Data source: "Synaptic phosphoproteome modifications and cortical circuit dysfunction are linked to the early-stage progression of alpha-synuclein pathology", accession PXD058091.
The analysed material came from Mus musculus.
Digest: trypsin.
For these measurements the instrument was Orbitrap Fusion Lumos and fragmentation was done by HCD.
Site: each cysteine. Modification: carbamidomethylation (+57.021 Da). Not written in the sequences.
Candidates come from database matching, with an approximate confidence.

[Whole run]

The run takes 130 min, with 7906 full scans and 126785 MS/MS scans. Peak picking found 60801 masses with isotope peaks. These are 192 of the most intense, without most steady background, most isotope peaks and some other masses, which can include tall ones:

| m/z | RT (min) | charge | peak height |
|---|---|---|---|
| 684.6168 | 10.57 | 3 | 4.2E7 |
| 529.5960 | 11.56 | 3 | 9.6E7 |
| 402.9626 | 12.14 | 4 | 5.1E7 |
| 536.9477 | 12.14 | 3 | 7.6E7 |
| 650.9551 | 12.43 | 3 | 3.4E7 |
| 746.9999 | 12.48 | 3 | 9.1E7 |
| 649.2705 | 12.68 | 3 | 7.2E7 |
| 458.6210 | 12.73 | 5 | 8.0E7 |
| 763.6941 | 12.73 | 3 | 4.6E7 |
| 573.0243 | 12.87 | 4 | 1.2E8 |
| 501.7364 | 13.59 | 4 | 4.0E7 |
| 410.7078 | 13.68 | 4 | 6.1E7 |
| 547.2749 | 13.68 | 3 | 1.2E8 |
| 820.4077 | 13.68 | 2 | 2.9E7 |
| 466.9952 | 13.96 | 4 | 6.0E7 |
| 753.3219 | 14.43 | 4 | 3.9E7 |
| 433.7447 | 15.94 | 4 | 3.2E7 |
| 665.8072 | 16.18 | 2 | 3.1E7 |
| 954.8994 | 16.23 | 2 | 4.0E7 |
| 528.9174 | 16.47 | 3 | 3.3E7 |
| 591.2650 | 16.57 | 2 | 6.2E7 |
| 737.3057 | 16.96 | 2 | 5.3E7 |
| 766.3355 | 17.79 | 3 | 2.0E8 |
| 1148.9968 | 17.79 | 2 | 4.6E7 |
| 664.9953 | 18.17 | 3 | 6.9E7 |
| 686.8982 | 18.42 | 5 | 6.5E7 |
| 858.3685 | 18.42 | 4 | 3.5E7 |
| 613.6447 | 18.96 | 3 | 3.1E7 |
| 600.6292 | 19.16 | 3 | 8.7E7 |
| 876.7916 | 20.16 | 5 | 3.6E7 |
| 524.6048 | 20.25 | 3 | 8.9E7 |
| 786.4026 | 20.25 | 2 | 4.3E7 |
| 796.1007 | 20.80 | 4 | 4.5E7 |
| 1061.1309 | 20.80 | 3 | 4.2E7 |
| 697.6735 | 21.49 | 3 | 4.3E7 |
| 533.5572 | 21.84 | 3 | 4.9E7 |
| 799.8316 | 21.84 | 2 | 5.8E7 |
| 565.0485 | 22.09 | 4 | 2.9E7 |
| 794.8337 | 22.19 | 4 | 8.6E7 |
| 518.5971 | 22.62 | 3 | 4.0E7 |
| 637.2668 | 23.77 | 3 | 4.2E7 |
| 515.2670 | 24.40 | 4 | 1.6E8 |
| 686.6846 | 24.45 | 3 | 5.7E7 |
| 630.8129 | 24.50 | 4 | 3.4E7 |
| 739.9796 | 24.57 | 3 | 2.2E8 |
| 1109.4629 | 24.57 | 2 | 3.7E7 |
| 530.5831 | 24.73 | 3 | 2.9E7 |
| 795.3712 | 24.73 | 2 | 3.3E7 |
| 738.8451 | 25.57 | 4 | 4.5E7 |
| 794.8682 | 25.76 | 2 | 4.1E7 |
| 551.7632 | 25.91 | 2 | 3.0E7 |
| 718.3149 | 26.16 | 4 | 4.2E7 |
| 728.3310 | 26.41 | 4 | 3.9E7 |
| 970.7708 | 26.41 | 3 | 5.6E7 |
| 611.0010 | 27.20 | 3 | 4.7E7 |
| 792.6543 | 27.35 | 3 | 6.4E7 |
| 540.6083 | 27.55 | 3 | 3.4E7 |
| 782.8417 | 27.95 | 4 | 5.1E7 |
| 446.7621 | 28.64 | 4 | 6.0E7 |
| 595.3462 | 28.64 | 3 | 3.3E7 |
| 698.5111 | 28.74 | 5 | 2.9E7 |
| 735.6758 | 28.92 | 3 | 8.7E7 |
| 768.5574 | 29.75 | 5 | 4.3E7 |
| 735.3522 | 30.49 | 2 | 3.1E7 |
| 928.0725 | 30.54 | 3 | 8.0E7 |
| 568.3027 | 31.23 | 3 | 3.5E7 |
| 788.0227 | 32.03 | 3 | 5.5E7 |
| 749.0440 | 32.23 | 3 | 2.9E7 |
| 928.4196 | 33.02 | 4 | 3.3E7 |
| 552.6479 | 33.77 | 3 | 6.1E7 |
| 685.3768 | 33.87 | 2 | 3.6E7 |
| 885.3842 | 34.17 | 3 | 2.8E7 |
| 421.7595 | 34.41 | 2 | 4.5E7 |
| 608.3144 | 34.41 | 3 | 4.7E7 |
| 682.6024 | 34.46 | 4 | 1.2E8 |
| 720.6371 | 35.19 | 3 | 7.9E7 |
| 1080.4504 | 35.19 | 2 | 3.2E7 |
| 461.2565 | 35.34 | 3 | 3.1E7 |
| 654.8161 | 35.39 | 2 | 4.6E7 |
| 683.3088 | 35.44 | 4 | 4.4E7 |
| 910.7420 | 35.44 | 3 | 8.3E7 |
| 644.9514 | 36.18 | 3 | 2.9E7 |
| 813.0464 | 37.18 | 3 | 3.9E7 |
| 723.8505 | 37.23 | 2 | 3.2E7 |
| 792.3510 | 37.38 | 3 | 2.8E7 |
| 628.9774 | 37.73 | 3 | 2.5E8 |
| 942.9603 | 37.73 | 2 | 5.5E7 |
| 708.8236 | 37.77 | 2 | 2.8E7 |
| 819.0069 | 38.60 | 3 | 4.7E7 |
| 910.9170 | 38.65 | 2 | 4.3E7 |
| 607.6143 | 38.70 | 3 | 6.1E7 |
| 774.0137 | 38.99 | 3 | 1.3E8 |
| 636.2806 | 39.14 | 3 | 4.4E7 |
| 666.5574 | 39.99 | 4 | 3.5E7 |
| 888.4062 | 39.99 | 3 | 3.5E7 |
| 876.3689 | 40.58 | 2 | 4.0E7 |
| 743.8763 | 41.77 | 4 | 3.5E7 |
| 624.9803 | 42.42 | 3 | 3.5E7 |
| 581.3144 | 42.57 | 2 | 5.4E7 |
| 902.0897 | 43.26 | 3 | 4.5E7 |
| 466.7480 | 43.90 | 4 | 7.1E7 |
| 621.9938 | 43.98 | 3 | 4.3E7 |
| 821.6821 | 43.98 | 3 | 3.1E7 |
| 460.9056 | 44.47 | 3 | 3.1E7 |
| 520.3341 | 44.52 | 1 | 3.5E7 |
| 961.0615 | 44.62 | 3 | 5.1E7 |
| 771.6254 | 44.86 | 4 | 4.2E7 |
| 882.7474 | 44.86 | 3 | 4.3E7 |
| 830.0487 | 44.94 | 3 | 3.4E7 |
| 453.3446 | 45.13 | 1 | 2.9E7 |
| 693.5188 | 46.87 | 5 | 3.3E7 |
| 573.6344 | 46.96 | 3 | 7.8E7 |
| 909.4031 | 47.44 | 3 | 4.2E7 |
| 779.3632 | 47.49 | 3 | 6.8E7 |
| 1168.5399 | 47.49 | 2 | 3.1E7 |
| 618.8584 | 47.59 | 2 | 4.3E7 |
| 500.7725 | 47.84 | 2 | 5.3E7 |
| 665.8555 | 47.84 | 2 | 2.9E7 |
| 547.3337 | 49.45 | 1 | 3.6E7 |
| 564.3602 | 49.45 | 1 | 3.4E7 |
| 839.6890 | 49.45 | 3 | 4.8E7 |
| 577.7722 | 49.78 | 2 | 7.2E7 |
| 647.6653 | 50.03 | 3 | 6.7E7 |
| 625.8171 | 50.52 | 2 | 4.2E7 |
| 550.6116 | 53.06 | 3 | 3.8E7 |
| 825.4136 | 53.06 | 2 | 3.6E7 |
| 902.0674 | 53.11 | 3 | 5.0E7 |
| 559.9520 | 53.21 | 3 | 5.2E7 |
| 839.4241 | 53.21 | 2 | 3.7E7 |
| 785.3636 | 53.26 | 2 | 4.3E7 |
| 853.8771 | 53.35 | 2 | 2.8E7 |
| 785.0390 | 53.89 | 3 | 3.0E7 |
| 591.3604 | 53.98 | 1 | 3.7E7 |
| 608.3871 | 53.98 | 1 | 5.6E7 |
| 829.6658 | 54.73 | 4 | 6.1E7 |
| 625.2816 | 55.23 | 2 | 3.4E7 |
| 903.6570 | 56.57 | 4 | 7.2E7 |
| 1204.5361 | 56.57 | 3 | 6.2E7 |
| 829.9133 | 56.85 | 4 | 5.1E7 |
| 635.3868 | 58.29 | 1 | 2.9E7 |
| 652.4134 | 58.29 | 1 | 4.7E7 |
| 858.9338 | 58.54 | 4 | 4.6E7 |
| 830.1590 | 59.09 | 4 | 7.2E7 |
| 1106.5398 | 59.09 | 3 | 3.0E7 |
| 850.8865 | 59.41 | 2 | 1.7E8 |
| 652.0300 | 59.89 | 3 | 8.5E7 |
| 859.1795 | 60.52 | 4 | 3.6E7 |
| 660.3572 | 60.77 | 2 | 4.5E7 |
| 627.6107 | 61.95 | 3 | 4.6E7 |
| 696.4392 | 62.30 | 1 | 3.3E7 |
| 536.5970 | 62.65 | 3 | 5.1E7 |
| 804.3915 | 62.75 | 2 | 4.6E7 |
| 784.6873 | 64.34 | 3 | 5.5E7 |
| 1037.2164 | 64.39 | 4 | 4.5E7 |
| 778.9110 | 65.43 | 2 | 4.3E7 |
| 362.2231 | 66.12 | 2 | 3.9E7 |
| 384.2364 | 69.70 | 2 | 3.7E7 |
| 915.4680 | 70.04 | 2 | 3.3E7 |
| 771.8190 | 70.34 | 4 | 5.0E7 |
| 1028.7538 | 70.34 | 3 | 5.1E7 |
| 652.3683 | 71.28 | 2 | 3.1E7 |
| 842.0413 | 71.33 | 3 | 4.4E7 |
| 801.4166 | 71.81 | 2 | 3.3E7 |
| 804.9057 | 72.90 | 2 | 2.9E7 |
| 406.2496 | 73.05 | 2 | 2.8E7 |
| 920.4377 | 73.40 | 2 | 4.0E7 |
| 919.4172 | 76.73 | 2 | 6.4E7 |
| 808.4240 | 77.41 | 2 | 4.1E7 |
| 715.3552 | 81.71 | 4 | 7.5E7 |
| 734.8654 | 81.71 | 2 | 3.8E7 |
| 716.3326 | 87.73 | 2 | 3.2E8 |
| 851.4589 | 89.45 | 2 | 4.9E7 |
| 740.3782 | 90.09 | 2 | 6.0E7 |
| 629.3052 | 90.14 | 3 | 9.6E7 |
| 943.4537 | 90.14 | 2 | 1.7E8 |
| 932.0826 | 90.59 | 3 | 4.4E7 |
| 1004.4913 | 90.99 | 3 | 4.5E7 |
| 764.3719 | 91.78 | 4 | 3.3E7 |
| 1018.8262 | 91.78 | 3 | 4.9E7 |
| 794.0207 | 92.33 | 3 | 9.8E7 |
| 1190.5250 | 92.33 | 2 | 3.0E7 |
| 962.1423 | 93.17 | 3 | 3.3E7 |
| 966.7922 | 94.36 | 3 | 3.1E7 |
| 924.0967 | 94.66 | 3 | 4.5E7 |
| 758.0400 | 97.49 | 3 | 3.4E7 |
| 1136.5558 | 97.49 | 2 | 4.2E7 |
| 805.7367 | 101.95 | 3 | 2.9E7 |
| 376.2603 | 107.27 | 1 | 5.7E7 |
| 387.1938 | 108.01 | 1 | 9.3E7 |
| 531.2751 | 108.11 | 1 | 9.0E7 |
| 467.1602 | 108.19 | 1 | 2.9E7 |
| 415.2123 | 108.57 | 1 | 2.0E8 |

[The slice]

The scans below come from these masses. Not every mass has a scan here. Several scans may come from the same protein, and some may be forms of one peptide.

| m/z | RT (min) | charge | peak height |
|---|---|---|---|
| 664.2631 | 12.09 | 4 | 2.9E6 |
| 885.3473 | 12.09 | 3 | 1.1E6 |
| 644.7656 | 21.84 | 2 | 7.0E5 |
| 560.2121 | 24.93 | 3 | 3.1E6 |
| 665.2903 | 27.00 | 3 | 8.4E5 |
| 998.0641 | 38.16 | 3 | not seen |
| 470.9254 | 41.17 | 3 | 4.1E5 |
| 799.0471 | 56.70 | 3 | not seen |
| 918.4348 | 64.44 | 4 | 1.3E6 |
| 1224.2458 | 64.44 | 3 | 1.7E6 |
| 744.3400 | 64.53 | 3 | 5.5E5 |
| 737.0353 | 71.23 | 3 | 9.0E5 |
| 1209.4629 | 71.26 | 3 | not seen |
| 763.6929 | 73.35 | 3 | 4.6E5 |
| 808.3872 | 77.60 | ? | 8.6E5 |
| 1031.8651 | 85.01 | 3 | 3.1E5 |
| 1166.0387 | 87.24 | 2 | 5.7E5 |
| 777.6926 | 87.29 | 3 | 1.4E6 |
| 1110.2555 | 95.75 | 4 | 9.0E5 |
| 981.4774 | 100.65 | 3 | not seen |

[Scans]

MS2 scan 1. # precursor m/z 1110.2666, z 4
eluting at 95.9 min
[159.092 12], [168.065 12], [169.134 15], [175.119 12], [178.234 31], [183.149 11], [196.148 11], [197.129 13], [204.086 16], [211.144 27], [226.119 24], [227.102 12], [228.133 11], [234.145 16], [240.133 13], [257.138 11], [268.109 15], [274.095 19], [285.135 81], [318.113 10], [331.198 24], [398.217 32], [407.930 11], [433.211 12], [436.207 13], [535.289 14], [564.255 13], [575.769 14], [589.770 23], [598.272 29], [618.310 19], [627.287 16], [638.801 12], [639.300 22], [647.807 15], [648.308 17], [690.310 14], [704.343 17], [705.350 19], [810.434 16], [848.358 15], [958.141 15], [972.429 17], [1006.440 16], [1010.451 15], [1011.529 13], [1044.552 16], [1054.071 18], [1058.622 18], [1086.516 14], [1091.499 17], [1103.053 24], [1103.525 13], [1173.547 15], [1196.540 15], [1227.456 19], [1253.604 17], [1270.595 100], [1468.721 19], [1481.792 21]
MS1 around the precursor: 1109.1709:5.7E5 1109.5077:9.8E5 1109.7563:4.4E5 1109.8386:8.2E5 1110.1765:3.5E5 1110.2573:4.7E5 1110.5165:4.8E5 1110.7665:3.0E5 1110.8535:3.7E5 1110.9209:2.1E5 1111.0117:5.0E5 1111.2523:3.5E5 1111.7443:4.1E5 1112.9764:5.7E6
Hits: {"FHLNDLACHSVLPLLLTSSHHNALLT[Phospho]PESDCQWDSDSK": "very low", "FHLNDLACHSVLPLLLTS[Phospho]SHHNALLTPESDCQWDSDSK": "very low", "FHLNDLACHSVLPLLLTSS[Phospho]HHNALLTPESDCQWDSDSK": "very low", "FHLNDLACHSVLPLLLT[Phospho]SSHHNALLTPESDCQWDSDSK": "very low"}
The fragments leave the site open.
Source protein: DmX-like protein 2 (Dmxl2, Q8BPN8), if the peptide is right
Assigned peaks (first sequence): [(234.145, "y2"), (436.207, "y4"), (1227.456, "y10"), (285.135, "b2"), (398.217, "b3"), (627.287, "b5"), (598.272, "b10^2"), (647.807, "b11^2"), (704.343, "b12^2"), (848.358, "y7-NH3"), (638.801, "b11-H2O^2"), (639.300, "b11-NH3^2"), (257.138, "a2"), (159.092, "W immonium"), (648.308, "b11^2 13C")]

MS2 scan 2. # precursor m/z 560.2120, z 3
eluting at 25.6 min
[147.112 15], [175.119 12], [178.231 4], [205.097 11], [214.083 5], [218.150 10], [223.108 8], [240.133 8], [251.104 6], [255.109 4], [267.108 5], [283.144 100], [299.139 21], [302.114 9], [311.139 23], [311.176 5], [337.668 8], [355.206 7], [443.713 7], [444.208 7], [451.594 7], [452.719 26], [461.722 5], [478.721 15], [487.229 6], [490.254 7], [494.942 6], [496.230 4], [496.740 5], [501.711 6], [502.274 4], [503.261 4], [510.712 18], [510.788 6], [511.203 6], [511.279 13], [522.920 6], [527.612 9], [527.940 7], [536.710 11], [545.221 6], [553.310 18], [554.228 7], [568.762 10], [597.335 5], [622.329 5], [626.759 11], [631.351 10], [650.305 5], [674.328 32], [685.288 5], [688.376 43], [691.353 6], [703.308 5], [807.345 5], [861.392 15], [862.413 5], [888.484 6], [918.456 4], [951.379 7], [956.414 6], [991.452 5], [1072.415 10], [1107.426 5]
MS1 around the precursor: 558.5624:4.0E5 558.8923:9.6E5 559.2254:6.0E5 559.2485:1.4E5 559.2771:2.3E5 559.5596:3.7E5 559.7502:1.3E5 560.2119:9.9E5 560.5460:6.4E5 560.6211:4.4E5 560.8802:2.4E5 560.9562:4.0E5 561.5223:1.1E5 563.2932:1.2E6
Hits: {"FYYSS[Phospho]GSSS[Phospho]PTHAK": "low", "FYYSSGS[Phospho]SS[Phospho]PTHAK": "very low", "FYYSSGSS[Phospho]S[Phospho]PTHAK": "very low"}
The fragments leave the site open.
Source protein: Claudin-11 (Cldn11, Q60771)
Assigned peaks (first sequence): [(147.112, "y1"), (218.150, "y2"), (355.206, "y3"), (553.310, "y5"), (807.345, "y7"), (951.379, "y9"), (311.139, "b2"), (622.329, "y6-H3PO4"), (510.712, "y10-H3PO4^2"), (1107.426, "y11-H3PO4"), (554.228, "y11-H3PO4^2"), (283.144, "a2")]

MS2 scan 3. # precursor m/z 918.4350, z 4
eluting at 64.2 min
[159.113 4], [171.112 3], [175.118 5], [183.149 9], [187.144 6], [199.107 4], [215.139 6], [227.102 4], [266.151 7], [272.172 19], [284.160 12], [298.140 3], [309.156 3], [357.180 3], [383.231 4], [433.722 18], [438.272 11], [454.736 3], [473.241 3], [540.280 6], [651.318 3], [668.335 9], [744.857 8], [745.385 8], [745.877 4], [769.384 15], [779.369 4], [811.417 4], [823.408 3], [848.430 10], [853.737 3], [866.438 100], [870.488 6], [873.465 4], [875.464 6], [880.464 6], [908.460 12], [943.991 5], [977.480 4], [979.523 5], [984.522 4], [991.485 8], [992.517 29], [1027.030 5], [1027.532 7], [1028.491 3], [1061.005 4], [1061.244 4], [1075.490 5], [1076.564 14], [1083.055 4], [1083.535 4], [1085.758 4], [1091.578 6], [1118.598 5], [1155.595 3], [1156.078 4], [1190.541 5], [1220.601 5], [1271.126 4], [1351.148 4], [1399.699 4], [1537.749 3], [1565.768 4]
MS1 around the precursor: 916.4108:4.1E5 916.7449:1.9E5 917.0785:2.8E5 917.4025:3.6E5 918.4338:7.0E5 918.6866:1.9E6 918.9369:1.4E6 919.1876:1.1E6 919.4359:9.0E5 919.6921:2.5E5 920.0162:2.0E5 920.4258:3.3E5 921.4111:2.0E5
Hits: {"ITSVSTGNLCTEEQS[Phospho]PPPRPEAYPIPTQTYTR": "fairly high"}
Source protein: Afadin (Afdn, Q9QZQ1)
Assigned peaks: [(175.118, "y1"), (540.280, "y4"), (668.335, "y5"), (769.384, "y6"), (866.438, "y7"), (433.722, "y7^2"), (979.523, "y8"), (1076.564, "y9"), (943.991, "y16^2"), (992.517, "y17^2"), (215.139, "b2"), (873.465, "b9"), (848.430, "y7-H2O"), (1027.030, "y18-H3PO4^2"), (284.160, "b3-H2O"), (383.231, "b4-H2O"), (187.144, "a2"), (171.112, "int. PT-CO"), (199.107, "int. PT"), (227.102, "int. PE"), (298.140, "int. PEA"), (1027.532, "y18-H3PO4^2 13C")]

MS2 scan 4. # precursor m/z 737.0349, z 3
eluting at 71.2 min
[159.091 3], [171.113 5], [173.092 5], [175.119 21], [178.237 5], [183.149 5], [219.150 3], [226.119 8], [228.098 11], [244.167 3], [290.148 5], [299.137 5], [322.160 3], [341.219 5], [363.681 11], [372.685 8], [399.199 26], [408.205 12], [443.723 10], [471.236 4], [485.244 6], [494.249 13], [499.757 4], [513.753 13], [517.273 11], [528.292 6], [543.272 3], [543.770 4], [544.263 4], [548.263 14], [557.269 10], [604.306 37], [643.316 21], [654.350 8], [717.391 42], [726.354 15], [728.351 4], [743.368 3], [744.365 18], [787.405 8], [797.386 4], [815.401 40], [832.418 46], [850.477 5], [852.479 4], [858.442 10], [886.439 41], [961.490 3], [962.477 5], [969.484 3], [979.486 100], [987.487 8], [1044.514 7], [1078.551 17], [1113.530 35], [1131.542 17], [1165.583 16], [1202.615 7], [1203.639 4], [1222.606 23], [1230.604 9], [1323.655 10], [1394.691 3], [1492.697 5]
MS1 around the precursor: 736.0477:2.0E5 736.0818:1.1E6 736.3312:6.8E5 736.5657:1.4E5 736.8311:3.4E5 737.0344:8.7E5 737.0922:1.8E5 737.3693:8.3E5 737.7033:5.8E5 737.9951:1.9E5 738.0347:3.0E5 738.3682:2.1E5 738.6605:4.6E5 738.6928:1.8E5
Hits: {"RGTGGVDTAATGSVFDISNLDR": "high"}
Source protein: Creatine kinase U-type, mitochondrial (Ckmt1, P30275)
Assigned peaks: [(175.119, "y1"), (290.148, "y2"), (517.273, "y4"), (604.306, "y5"), (717.391, "y6"), (832.418, "y7"), (979.486, "y8"), (1078.551, "y9"), (1165.583, "y10"), (1222.606, "y11"), (1323.655, "y12"), (1394.691, "y13"), (528.292, "b6"), (643.316, "b7"), (322.160, "b7^2"), (744.365, "b8"), (372.685, "b8^2"), (815.401, "b9"), (408.205, "b9^2"), (886.439, "b10"), (443.723, "b10^2"), (987.487, "b11"), (494.249, "b11^2"), (1044.514, "b12"), (1131.542, "b13"), (1230.604, "b14"), (1492.697, "b16"), (726.354, "b8-H2O"), (363.681, "b8-H2O^2"), (797.386, "b9-H2O"), (399.199, "b9-H2O^2"), (969.484, "b11-H2O"), (485.244, "b11-H2O^2"), (513.753, "b12-H2O^2"), (1113.530, "b13-H2O"), (557.269, "b13-H2O^2"), (787.405, "a9"), (858.442, "a10"), (1202.615, "a14"), (173.092, "int. TA")]

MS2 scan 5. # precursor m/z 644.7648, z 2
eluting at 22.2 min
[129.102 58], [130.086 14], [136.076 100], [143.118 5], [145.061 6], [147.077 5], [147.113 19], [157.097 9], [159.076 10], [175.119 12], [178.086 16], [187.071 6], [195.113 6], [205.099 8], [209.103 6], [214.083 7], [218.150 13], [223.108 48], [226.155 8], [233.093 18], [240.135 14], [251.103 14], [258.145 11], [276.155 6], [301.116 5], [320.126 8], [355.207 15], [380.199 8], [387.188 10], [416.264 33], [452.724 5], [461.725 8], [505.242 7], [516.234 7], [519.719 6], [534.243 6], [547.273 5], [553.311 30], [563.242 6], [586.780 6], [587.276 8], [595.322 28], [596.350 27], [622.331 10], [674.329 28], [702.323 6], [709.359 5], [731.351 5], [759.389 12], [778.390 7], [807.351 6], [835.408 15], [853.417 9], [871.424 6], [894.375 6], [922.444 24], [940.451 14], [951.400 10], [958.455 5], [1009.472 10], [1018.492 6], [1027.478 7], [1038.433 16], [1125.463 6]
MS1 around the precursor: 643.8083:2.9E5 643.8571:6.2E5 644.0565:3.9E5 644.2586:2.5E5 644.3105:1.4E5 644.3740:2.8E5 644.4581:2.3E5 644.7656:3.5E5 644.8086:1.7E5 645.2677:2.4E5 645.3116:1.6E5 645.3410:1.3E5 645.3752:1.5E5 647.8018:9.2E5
Hits: {"YSSGSSS[Phospho]PTHAK": "fairly high", "YSSGSS[Phospho]SPTHAK": "very low"}
The fragments leave the site open.
Source protein: Claudin-11 (Cldn11, Q60771)
Assigned peaks (first sequence): [(147.113, "y1"), (218.150, "y2"), (355.207, "y3"), (553.311, "y5"), (807.351, "y7"), (894.375, "y8"), (951.400, "y9"), (1038.433, "y10"), (519.719, "y10^2"), (1125.463, "y11"), (563.242, "y11^2"), (251.103, "b2"), (129.102, "y1-H2O"), (130.086, "y1-NH3"), (622.331, "y6-H3PO4"), (709.359, "y7-H3PO4"), (853.417, "y9-H3PO4"), (940.451, "y10-H3PO4"), (1027.478, "y11-H3PO4"), (233.093, "b2-H2O"), (320.126, "b3-H2O"), (223.108, "a2"), (145.061, "int. SG"), (209.103, "int. HA"), (136.076, "Y immonium")]

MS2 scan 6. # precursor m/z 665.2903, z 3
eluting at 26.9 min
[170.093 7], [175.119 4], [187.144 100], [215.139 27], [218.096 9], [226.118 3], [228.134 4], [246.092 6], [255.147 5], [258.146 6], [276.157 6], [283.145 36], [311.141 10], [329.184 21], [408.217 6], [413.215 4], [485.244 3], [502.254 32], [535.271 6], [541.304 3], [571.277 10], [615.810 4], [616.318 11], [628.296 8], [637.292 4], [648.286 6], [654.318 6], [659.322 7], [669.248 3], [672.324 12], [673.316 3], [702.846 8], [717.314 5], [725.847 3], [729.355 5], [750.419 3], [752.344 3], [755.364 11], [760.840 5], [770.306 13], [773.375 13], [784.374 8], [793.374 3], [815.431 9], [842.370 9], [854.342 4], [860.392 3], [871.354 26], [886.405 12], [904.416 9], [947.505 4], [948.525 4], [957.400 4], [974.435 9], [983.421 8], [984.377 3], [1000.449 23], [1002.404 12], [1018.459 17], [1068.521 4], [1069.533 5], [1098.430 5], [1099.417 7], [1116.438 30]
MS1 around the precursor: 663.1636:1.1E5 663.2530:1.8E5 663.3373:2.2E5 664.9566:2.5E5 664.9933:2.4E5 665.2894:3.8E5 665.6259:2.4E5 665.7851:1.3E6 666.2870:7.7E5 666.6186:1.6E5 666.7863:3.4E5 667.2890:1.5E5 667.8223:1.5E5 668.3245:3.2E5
Hits: {"FYYSSGSSS[Phospho]PTHAKSAHV selected as M+1": "low", "FYYSSGSS[Phospho]SPTHAKSAHV selected as M+1": "very low", "FYYSSGS[Phospho]SSPTHAKSAHV selected as M+1": "very low", "FYY[Phospho]SSGSSSPTHAKSAHV selected as M+1": "very low"}
The fragments leave the site open.
Source protein: Claudin-11 (Cldn11, Q60771), if the peptide is right
Assigned peaks (first sequence): [(255.147, "y2"), (413.215, "y4"), (541.304, "y5"), (947.505, "y9"), (311.141, "b2"), (283.145, "a2")]

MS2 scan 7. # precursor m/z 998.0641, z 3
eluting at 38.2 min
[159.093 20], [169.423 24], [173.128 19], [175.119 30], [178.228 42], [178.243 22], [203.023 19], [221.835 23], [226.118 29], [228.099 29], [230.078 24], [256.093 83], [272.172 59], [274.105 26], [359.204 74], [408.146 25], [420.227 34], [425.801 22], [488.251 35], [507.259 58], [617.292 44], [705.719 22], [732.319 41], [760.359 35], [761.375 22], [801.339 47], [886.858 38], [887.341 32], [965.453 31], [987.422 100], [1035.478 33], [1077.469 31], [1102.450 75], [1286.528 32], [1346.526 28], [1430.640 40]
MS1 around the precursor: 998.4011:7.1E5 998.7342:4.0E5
Hits: {"DGTAPPPQSPSSPGSGQDEDWS[Phospho]DEESPR": "fairly high"}
Source protein: Protein kinase C and casein kinase II substrate protein 3 (Pacsin3, Q99JB8)
Assigned peaks: [(175.119, "y1"), (272.172, "y2"), (359.204, "y3"), (488.251, "y4"), (617.292, "y5"), (732.319, "y6"), (274.105, "b3"), (1035.478, "b11"), (801.339, "y7-H3PO4"), (987.422, "y8-H3PO4"), (1102.450, "y9-H3PO4"), (1346.526, "y11-H3PO4"), (886.858, "y16-H3PO4^2"), (256.093, "b3-H2O"), (226.118, "int. PQ"), (420.227, "int. PPPQ"), (507.259, "int. PPPQS"), (159.093, "W immonium")]

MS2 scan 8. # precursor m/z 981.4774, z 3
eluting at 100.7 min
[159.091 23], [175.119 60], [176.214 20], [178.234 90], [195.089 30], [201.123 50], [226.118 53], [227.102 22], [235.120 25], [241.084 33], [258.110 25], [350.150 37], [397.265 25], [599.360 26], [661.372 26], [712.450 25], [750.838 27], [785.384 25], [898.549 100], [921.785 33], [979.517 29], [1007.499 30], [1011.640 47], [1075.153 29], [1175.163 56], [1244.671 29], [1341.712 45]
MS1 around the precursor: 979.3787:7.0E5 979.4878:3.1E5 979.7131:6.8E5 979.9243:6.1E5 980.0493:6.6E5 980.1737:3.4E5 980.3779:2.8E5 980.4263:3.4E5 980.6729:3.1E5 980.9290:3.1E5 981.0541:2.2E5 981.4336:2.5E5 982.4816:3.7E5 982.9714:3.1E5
Hits: unidentified

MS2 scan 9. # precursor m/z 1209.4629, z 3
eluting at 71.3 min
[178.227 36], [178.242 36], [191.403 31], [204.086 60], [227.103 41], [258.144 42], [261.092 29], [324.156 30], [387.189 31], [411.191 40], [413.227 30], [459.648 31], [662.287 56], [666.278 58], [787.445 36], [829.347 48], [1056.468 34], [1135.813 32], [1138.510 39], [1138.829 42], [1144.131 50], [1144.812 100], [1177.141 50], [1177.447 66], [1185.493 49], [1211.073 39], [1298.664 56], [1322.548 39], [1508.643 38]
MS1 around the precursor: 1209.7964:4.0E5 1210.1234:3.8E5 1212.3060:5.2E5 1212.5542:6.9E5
Hits: {"MQS[Phospho]IARDS[Phospho]DEGSEEEFFDAHENLYCTEEK": "very low", "MQSIARDS[Phospho]DEGS[Phospho]EEEFFDAHENLYCTEEK": "very low", "MQS[Phospho]IARDSDEGS[Phospho]EEEFFDAHENLYCTEEK": "very low"}
The fragments leave the site open.
Source protein: Membrane-associated phosphatidylinositol transfer protein 2 (Pitpnm2, Q6ZPQ6), if the peptide is right
Assigned peaks (first sequence): [(666.278, "y5"), (829.347, "y6"), (1056.468, "y8"), (1185.493, "y9"), (1322.548, "y10"), (1508.643, "y12"), (258.144, "y2-H2O"), (387.189, "y3-H2O")]

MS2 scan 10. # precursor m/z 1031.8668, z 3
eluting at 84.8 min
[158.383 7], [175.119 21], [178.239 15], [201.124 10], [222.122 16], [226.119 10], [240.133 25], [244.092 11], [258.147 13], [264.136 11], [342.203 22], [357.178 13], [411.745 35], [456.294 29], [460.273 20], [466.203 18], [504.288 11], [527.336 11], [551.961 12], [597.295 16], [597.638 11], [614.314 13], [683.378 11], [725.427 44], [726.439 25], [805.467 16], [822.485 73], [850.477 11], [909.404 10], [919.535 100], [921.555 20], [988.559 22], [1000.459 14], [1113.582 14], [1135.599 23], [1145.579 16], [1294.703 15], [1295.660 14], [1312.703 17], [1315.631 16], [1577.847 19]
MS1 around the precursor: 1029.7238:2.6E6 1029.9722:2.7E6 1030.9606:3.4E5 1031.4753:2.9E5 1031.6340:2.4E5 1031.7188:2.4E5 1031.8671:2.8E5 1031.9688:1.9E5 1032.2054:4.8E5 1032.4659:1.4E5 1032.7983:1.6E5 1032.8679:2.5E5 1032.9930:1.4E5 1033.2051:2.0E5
Hits: {"LSGINEIPRPFSPPVTSNTS[Phospho]PPPTAPLAR": "medium", "LSGINEIPRPFS[Phospho]PPVTSNTSPPPTAPLAR": "very low"}
The fragments leave the site open.
Source protein: F-BAR domain only protein 2 (Fcho2, Q3UQN2)
Assigned peaks (first sequence): [(175.119, "y1"), (456.294, "y4"), (527.336, "y5"), (725.427, "y7"), (822.485, "y8"), (411.745, "y8^2"), (919.535, "y9"), (460.273, "y9^2"), (201.124, "b2"), (258.147, "b3"), (614.314, "b6"), (805.467, "y8-NH3"), (988.559, "y10-H3PO4"), (240.133, "b3-H2O"), (597.295, "b6-NH3"), (244.092, "int. NE"), (357.178, "int. INE")]

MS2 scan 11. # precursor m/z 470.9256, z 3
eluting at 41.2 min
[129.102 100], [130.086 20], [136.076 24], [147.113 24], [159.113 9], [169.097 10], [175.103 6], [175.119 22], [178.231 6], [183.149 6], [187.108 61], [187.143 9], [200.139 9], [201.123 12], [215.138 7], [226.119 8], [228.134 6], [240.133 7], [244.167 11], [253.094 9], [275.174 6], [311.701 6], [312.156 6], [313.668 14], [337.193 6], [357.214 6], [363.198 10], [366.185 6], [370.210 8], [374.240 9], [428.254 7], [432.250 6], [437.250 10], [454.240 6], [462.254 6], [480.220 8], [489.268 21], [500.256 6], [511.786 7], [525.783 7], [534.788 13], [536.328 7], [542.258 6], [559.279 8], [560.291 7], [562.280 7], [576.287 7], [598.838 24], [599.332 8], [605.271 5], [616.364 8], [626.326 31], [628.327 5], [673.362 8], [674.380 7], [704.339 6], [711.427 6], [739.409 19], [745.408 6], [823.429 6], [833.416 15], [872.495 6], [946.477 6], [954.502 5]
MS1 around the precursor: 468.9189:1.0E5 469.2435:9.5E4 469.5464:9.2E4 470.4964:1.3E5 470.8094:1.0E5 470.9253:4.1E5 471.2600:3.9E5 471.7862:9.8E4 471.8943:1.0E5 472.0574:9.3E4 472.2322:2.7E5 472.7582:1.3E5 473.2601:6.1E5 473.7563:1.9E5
Hits: {"DVKDTILHDNLK": "high"}
Source protein: Guanine nucleotide-binding protein subunit alpha-13 (Gna13, P27601)
Assigned peaks: [(147.113, "y1"), (374.240, "y3"), (489.268, "y4"), (626.326, "y5"), (313.668, "y5^2"), (739.409, "y6"), (370.210, "y6^2"), (534.788, "y9^2"), (598.838, "y10^2"), (576.287, "b10^2"), (129.102, "y1-H2O"), (130.086, "y1-NH3"), (357.214, "y3-NH3"), (525.783, "y9-H2O^2"), (187.108, "a2"), (480.220, "int. LHDN")]

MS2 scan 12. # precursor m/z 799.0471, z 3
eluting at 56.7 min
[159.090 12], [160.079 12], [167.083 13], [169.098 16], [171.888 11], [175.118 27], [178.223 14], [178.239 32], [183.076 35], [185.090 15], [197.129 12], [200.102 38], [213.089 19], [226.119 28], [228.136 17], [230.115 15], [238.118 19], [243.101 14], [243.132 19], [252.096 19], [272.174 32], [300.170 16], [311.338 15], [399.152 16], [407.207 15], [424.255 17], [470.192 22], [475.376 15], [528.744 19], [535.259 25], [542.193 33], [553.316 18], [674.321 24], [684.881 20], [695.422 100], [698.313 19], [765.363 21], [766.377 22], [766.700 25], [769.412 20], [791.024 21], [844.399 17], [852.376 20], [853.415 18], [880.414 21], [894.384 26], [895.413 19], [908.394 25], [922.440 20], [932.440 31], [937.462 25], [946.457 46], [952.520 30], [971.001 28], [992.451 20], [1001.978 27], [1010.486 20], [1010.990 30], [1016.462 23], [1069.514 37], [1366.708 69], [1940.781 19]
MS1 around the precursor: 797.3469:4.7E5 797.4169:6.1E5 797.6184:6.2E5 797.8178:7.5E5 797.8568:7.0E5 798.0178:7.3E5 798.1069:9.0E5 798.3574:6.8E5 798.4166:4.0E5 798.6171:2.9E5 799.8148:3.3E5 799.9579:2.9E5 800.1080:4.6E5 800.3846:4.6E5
Hits: {"AQSS[Phospho]PASATFPMSVQEPPTKPR selected as M+1": "medium", "AQS[Phospho]SPASATFPMSVQEPPTKPR selected as M+1": "very low"}
The fragments leave the site open.
Source protein: Histone deacetylase 4 (Hdac4, Q6NZM9)
Assigned peaks (first sequence): [(175.118, "y1"), (272.174, "y2"), (695.422, "y6"), (952.520, "y8"), (1366.708, "y12"), (971.001, "y18^2"), (200.102, "b2"), (183.076, "b2-NH3"), (230.115, "int. ASA"), (424.255, "int. PPTK")]

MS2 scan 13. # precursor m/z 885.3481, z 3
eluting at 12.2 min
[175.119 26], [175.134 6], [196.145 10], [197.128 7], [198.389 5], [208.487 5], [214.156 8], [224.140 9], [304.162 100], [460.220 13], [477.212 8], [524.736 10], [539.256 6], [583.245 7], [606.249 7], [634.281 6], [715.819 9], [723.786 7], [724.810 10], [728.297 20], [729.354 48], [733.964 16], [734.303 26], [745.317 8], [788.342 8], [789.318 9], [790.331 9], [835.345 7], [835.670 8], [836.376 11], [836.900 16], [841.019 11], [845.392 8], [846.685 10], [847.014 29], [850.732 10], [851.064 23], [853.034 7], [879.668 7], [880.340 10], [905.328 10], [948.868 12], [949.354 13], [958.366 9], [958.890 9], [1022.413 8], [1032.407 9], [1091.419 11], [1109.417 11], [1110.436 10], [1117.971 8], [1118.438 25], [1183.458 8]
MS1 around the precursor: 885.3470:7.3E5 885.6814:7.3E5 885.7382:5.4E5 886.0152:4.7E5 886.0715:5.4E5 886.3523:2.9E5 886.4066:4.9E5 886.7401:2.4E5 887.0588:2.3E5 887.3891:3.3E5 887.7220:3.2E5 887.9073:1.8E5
Hits: {"QLDHES[Phospho]DDADREDEERSQDER": "fairly high"}
Source protein: DmX-like protein 2 (Dmxl2, Q8BPN8)
Assigned peaks: [(175.119, "y1"), (304.162, "y2"), (634.281, "y5"), (460.220, "y7^2"), (524.736, "y8^2"), (724.810, "y11^2"), (1118.438, "b18^2"), (715.819, "y11-H2O^2"), (224.140, "b2-H2O"), (477.212, "b4-NH3"), (606.249, "b5-NH3"), (1109.417, "b18-H2O^2"), (214.156, "a2"), (879.668, "precursor-NH3^3")]

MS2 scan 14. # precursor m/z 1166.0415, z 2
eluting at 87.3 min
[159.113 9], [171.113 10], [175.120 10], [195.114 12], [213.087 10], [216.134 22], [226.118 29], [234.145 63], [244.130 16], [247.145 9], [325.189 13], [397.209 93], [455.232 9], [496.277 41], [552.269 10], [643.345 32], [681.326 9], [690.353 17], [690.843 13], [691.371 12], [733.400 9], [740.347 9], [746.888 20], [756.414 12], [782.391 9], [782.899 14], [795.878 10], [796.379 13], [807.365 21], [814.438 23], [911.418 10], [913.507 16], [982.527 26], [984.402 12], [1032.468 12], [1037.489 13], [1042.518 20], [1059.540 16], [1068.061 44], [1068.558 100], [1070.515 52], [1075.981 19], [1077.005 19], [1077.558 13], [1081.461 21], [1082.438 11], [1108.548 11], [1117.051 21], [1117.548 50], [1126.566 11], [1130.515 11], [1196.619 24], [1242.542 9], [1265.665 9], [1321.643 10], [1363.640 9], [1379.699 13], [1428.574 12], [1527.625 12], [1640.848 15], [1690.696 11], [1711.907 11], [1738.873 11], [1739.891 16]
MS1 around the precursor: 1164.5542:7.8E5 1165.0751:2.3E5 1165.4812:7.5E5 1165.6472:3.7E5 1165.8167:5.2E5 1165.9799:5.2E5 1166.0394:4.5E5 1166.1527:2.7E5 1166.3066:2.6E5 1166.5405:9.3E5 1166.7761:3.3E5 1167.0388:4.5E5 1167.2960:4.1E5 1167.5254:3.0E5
Hits: {"VGSVLDSRVS[Phospho]VDS[Phospho]NLFVYSK": "high"}
Source protein: DmX-like protein 2 (Dmxl2, Q8BPN8)
Assigned peaks: [(234.145, "y2"), (397.209, "y3"), (496.277, "y4"), (643.345, "y5"), (1037.489, "y8"), (244.130, "b3"), (814.438, "b8"), (913.507, "b9"), (226.118, "b3-H2O"), (325.189, "b4-H2O"), (982.527, "b10-H3PO4"), (1196.619, "b12-H3PO4"), (1363.640, "b13-H3PO4"), (795.878, "b15-H3PO4^2"), (216.134, "a3"), (1117.051, "precursor-H3PO4^2"), (796.379, "b15-H3PO4^2 13C"), (1117.548, "precursor-H3PO4^2 13C")]

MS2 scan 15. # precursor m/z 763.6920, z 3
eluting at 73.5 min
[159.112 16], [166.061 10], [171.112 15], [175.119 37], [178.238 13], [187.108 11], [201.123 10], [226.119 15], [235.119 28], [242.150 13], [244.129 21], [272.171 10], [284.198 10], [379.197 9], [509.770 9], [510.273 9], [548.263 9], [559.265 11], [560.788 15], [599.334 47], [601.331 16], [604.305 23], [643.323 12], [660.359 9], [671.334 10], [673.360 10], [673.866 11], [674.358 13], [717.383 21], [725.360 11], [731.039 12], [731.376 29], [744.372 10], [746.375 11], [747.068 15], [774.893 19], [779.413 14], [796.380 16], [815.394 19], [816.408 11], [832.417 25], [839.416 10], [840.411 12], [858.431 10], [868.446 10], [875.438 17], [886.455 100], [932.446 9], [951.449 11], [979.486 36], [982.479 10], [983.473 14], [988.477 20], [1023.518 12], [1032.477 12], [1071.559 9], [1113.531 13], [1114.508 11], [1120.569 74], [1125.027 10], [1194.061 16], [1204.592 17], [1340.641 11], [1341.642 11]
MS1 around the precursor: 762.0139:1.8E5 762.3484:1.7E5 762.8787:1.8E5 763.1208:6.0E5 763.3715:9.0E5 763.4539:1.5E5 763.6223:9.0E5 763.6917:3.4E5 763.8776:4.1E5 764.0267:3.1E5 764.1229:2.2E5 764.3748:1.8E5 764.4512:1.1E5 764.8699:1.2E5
Against scan 4, the neutral mass is about 79.97 Da heavier. Shared peaks include that scan's b8, b9, b10, y1, y5, y6, y7 and y8.
Hits: {"RGTGGVDTAATGS[Phospho]VFDISNLDR": "medium", "RGTGGVDTAAT[Phospho]GSVFDISNLDR": "very low"}
The fragments leave the site open.
Source protein: Creatine kinase U-type, mitochondrial (Ckmt1, P30275)
Assigned peaks (first sequence): [(175.119, "y1"), (604.305, "y5"), (717.383, "y6"), (832.417, "y7"), (979.486, "y8"), (643.323, "b7"), (744.372, "b8"), (815.394, "b9"), (886.455, "b10"), (1204.592, "y11-H3PO4"), (774.893, "y15-H3PO4^2"), (510.273, "b6-H2O"), (1113.531, "b13-H3PO4"), (731.039, "precursor-H3PO4^3"), (226.119, "int. TAA-H2O"), (244.129, "int. TAA"), (731.376, "precursor-H3PO4^3 13C")]

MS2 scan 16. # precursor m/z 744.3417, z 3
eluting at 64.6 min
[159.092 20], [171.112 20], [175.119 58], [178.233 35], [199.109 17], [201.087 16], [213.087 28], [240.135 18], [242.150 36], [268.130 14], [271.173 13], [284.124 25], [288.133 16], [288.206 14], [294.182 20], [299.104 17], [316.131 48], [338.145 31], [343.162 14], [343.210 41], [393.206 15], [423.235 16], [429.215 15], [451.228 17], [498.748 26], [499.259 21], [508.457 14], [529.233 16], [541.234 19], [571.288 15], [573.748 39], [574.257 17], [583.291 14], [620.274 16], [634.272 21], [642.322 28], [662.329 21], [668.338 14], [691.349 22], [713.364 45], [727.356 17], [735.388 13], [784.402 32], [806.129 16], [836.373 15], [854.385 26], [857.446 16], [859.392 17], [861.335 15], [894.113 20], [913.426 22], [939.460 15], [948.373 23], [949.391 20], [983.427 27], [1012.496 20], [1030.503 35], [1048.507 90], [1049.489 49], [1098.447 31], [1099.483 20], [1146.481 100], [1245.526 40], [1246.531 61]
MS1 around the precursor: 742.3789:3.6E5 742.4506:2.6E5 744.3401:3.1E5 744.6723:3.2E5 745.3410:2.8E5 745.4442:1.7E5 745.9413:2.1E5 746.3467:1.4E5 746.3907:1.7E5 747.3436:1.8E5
Hits: {"WEIAAAAAETAPTSTYSS[Phospho]PAR": "medium", "WEIAAAAAETAPTSTYS[Phospho]SPAR": "very low"}
The fragments leave the site open.
Source protein: a variant or close relative of Heat shock 70 kDa protein 12A (Hspa12a, Q8K0U4)
Assigned peaks (first sequence): [(175.119, "y1"), (343.210, "y3"), (861.335, "y7"), (948.373, "y8"), (1146.481, "y10"), (573.748, "y10^2"), (316.131, "b2"), (429.215, "b3"), (571.288, "b5"), (642.322, "b6"), (713.364, "b7"), (784.402, "b8"), (913.426, "b9"), (499.259, "y5-H3PO4"), (662.329, "y6-H3PO4"), (1048.507, "y10-H3PO4"), (288.133, "a2"), (343.162, "int. AAAE"), (159.092, "W immonium")]

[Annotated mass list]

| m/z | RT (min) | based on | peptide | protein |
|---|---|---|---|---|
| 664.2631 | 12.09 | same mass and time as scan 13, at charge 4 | QLDHES[Phospho]DDADREDEERSQDER | Dmxl2 |
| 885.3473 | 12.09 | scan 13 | QLDHES[Phospho]DDADREDEERSQDER | Dmxl2 |
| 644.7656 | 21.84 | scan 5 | YSSGSSS[Phospho]PTHAK (site uncertain) | Cldn11 |
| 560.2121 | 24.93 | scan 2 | FYYSS[Phospho]GSSS[Phospho]PTHAK (site uncertain) | Cldn11 |
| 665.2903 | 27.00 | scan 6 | FYYSSGSSS[Phospho]PTHAKSAHV selected as M+1 (only a guess) | Cldn11, if the peptide is right |
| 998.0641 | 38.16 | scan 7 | DGTAPPPQSPSSPGSGQDEDWS[Phospho]DEESPR | Pacsin3 |
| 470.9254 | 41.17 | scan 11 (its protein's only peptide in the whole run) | DVKDTILHDNLK | Gna13 (rests on one peptide) |
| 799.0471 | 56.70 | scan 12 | AQSS[Phospho]PASATFPMSVQEPPTKPR selected as M+1 (site uncertain) | Hdac4 |
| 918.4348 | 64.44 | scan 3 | ITSVSTGNLCTEEQS[Phospho]PPPRPEAYPIPTQTYTR | Afdn |
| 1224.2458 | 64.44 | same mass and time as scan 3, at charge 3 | ITSVSTGNLCTEEQS[Phospho]PPPRPEAYPIPTQTYTR | Afdn |
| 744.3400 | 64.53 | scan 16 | WEIAAAAAETAPTSTYSS[Phospho]PAR (site uncertain) | a variant or close relative of Hspa12a |
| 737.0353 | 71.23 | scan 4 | RGTGGVDTAATGSVFDISNLDR | Ckmt1 |
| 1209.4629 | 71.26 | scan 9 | MQS[Phospho]IARDS[Phospho]DEGSEEEFFDAHENLYCTEEK (only a guess) | Pitpnm2, if the peptide is right |
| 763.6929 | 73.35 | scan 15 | RGTGGVDTAATGS[Phospho]VFDISNLDR (site uncertain) | Ckmt1 |
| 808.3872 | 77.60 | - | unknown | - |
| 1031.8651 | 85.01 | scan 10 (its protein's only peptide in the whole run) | LSGINEIPRPFSPPVTSNTS[Phospho]PPPTAPLAR (site uncertain) | Fcho2 (rests on one peptide) |
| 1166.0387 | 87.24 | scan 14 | VGSVLDSRVS[Phospho]VDS[Phospho]NLFVYSK | Dmxl2 |
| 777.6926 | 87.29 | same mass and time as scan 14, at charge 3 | VGSVLDSRVS[Phospho]VDS[Phospho]NLFVYSK | Dmxl2 |
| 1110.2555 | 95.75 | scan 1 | FHLNDLACHSVLPLLLTSSHHNALLT[Phospho]PESDCQWDSDSK (only a guess) | Dmxl2, if the peptide is right |
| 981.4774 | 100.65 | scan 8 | unknown | - |

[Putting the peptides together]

- Scans 2 and 5: 2 peptides of Claudin-11 (Cldn11, Q60771). These scans cover residues 190-203 of its 207 residues. Scan 6 may belong here too.
- Scans 13 and 14: 2 peptides of DmX-like protein 2 (Dmxl2, Q8BPN8). These scans cover residues 418-438 and 1132-1151 of its 3032 residues. Scan 1 may belong here too.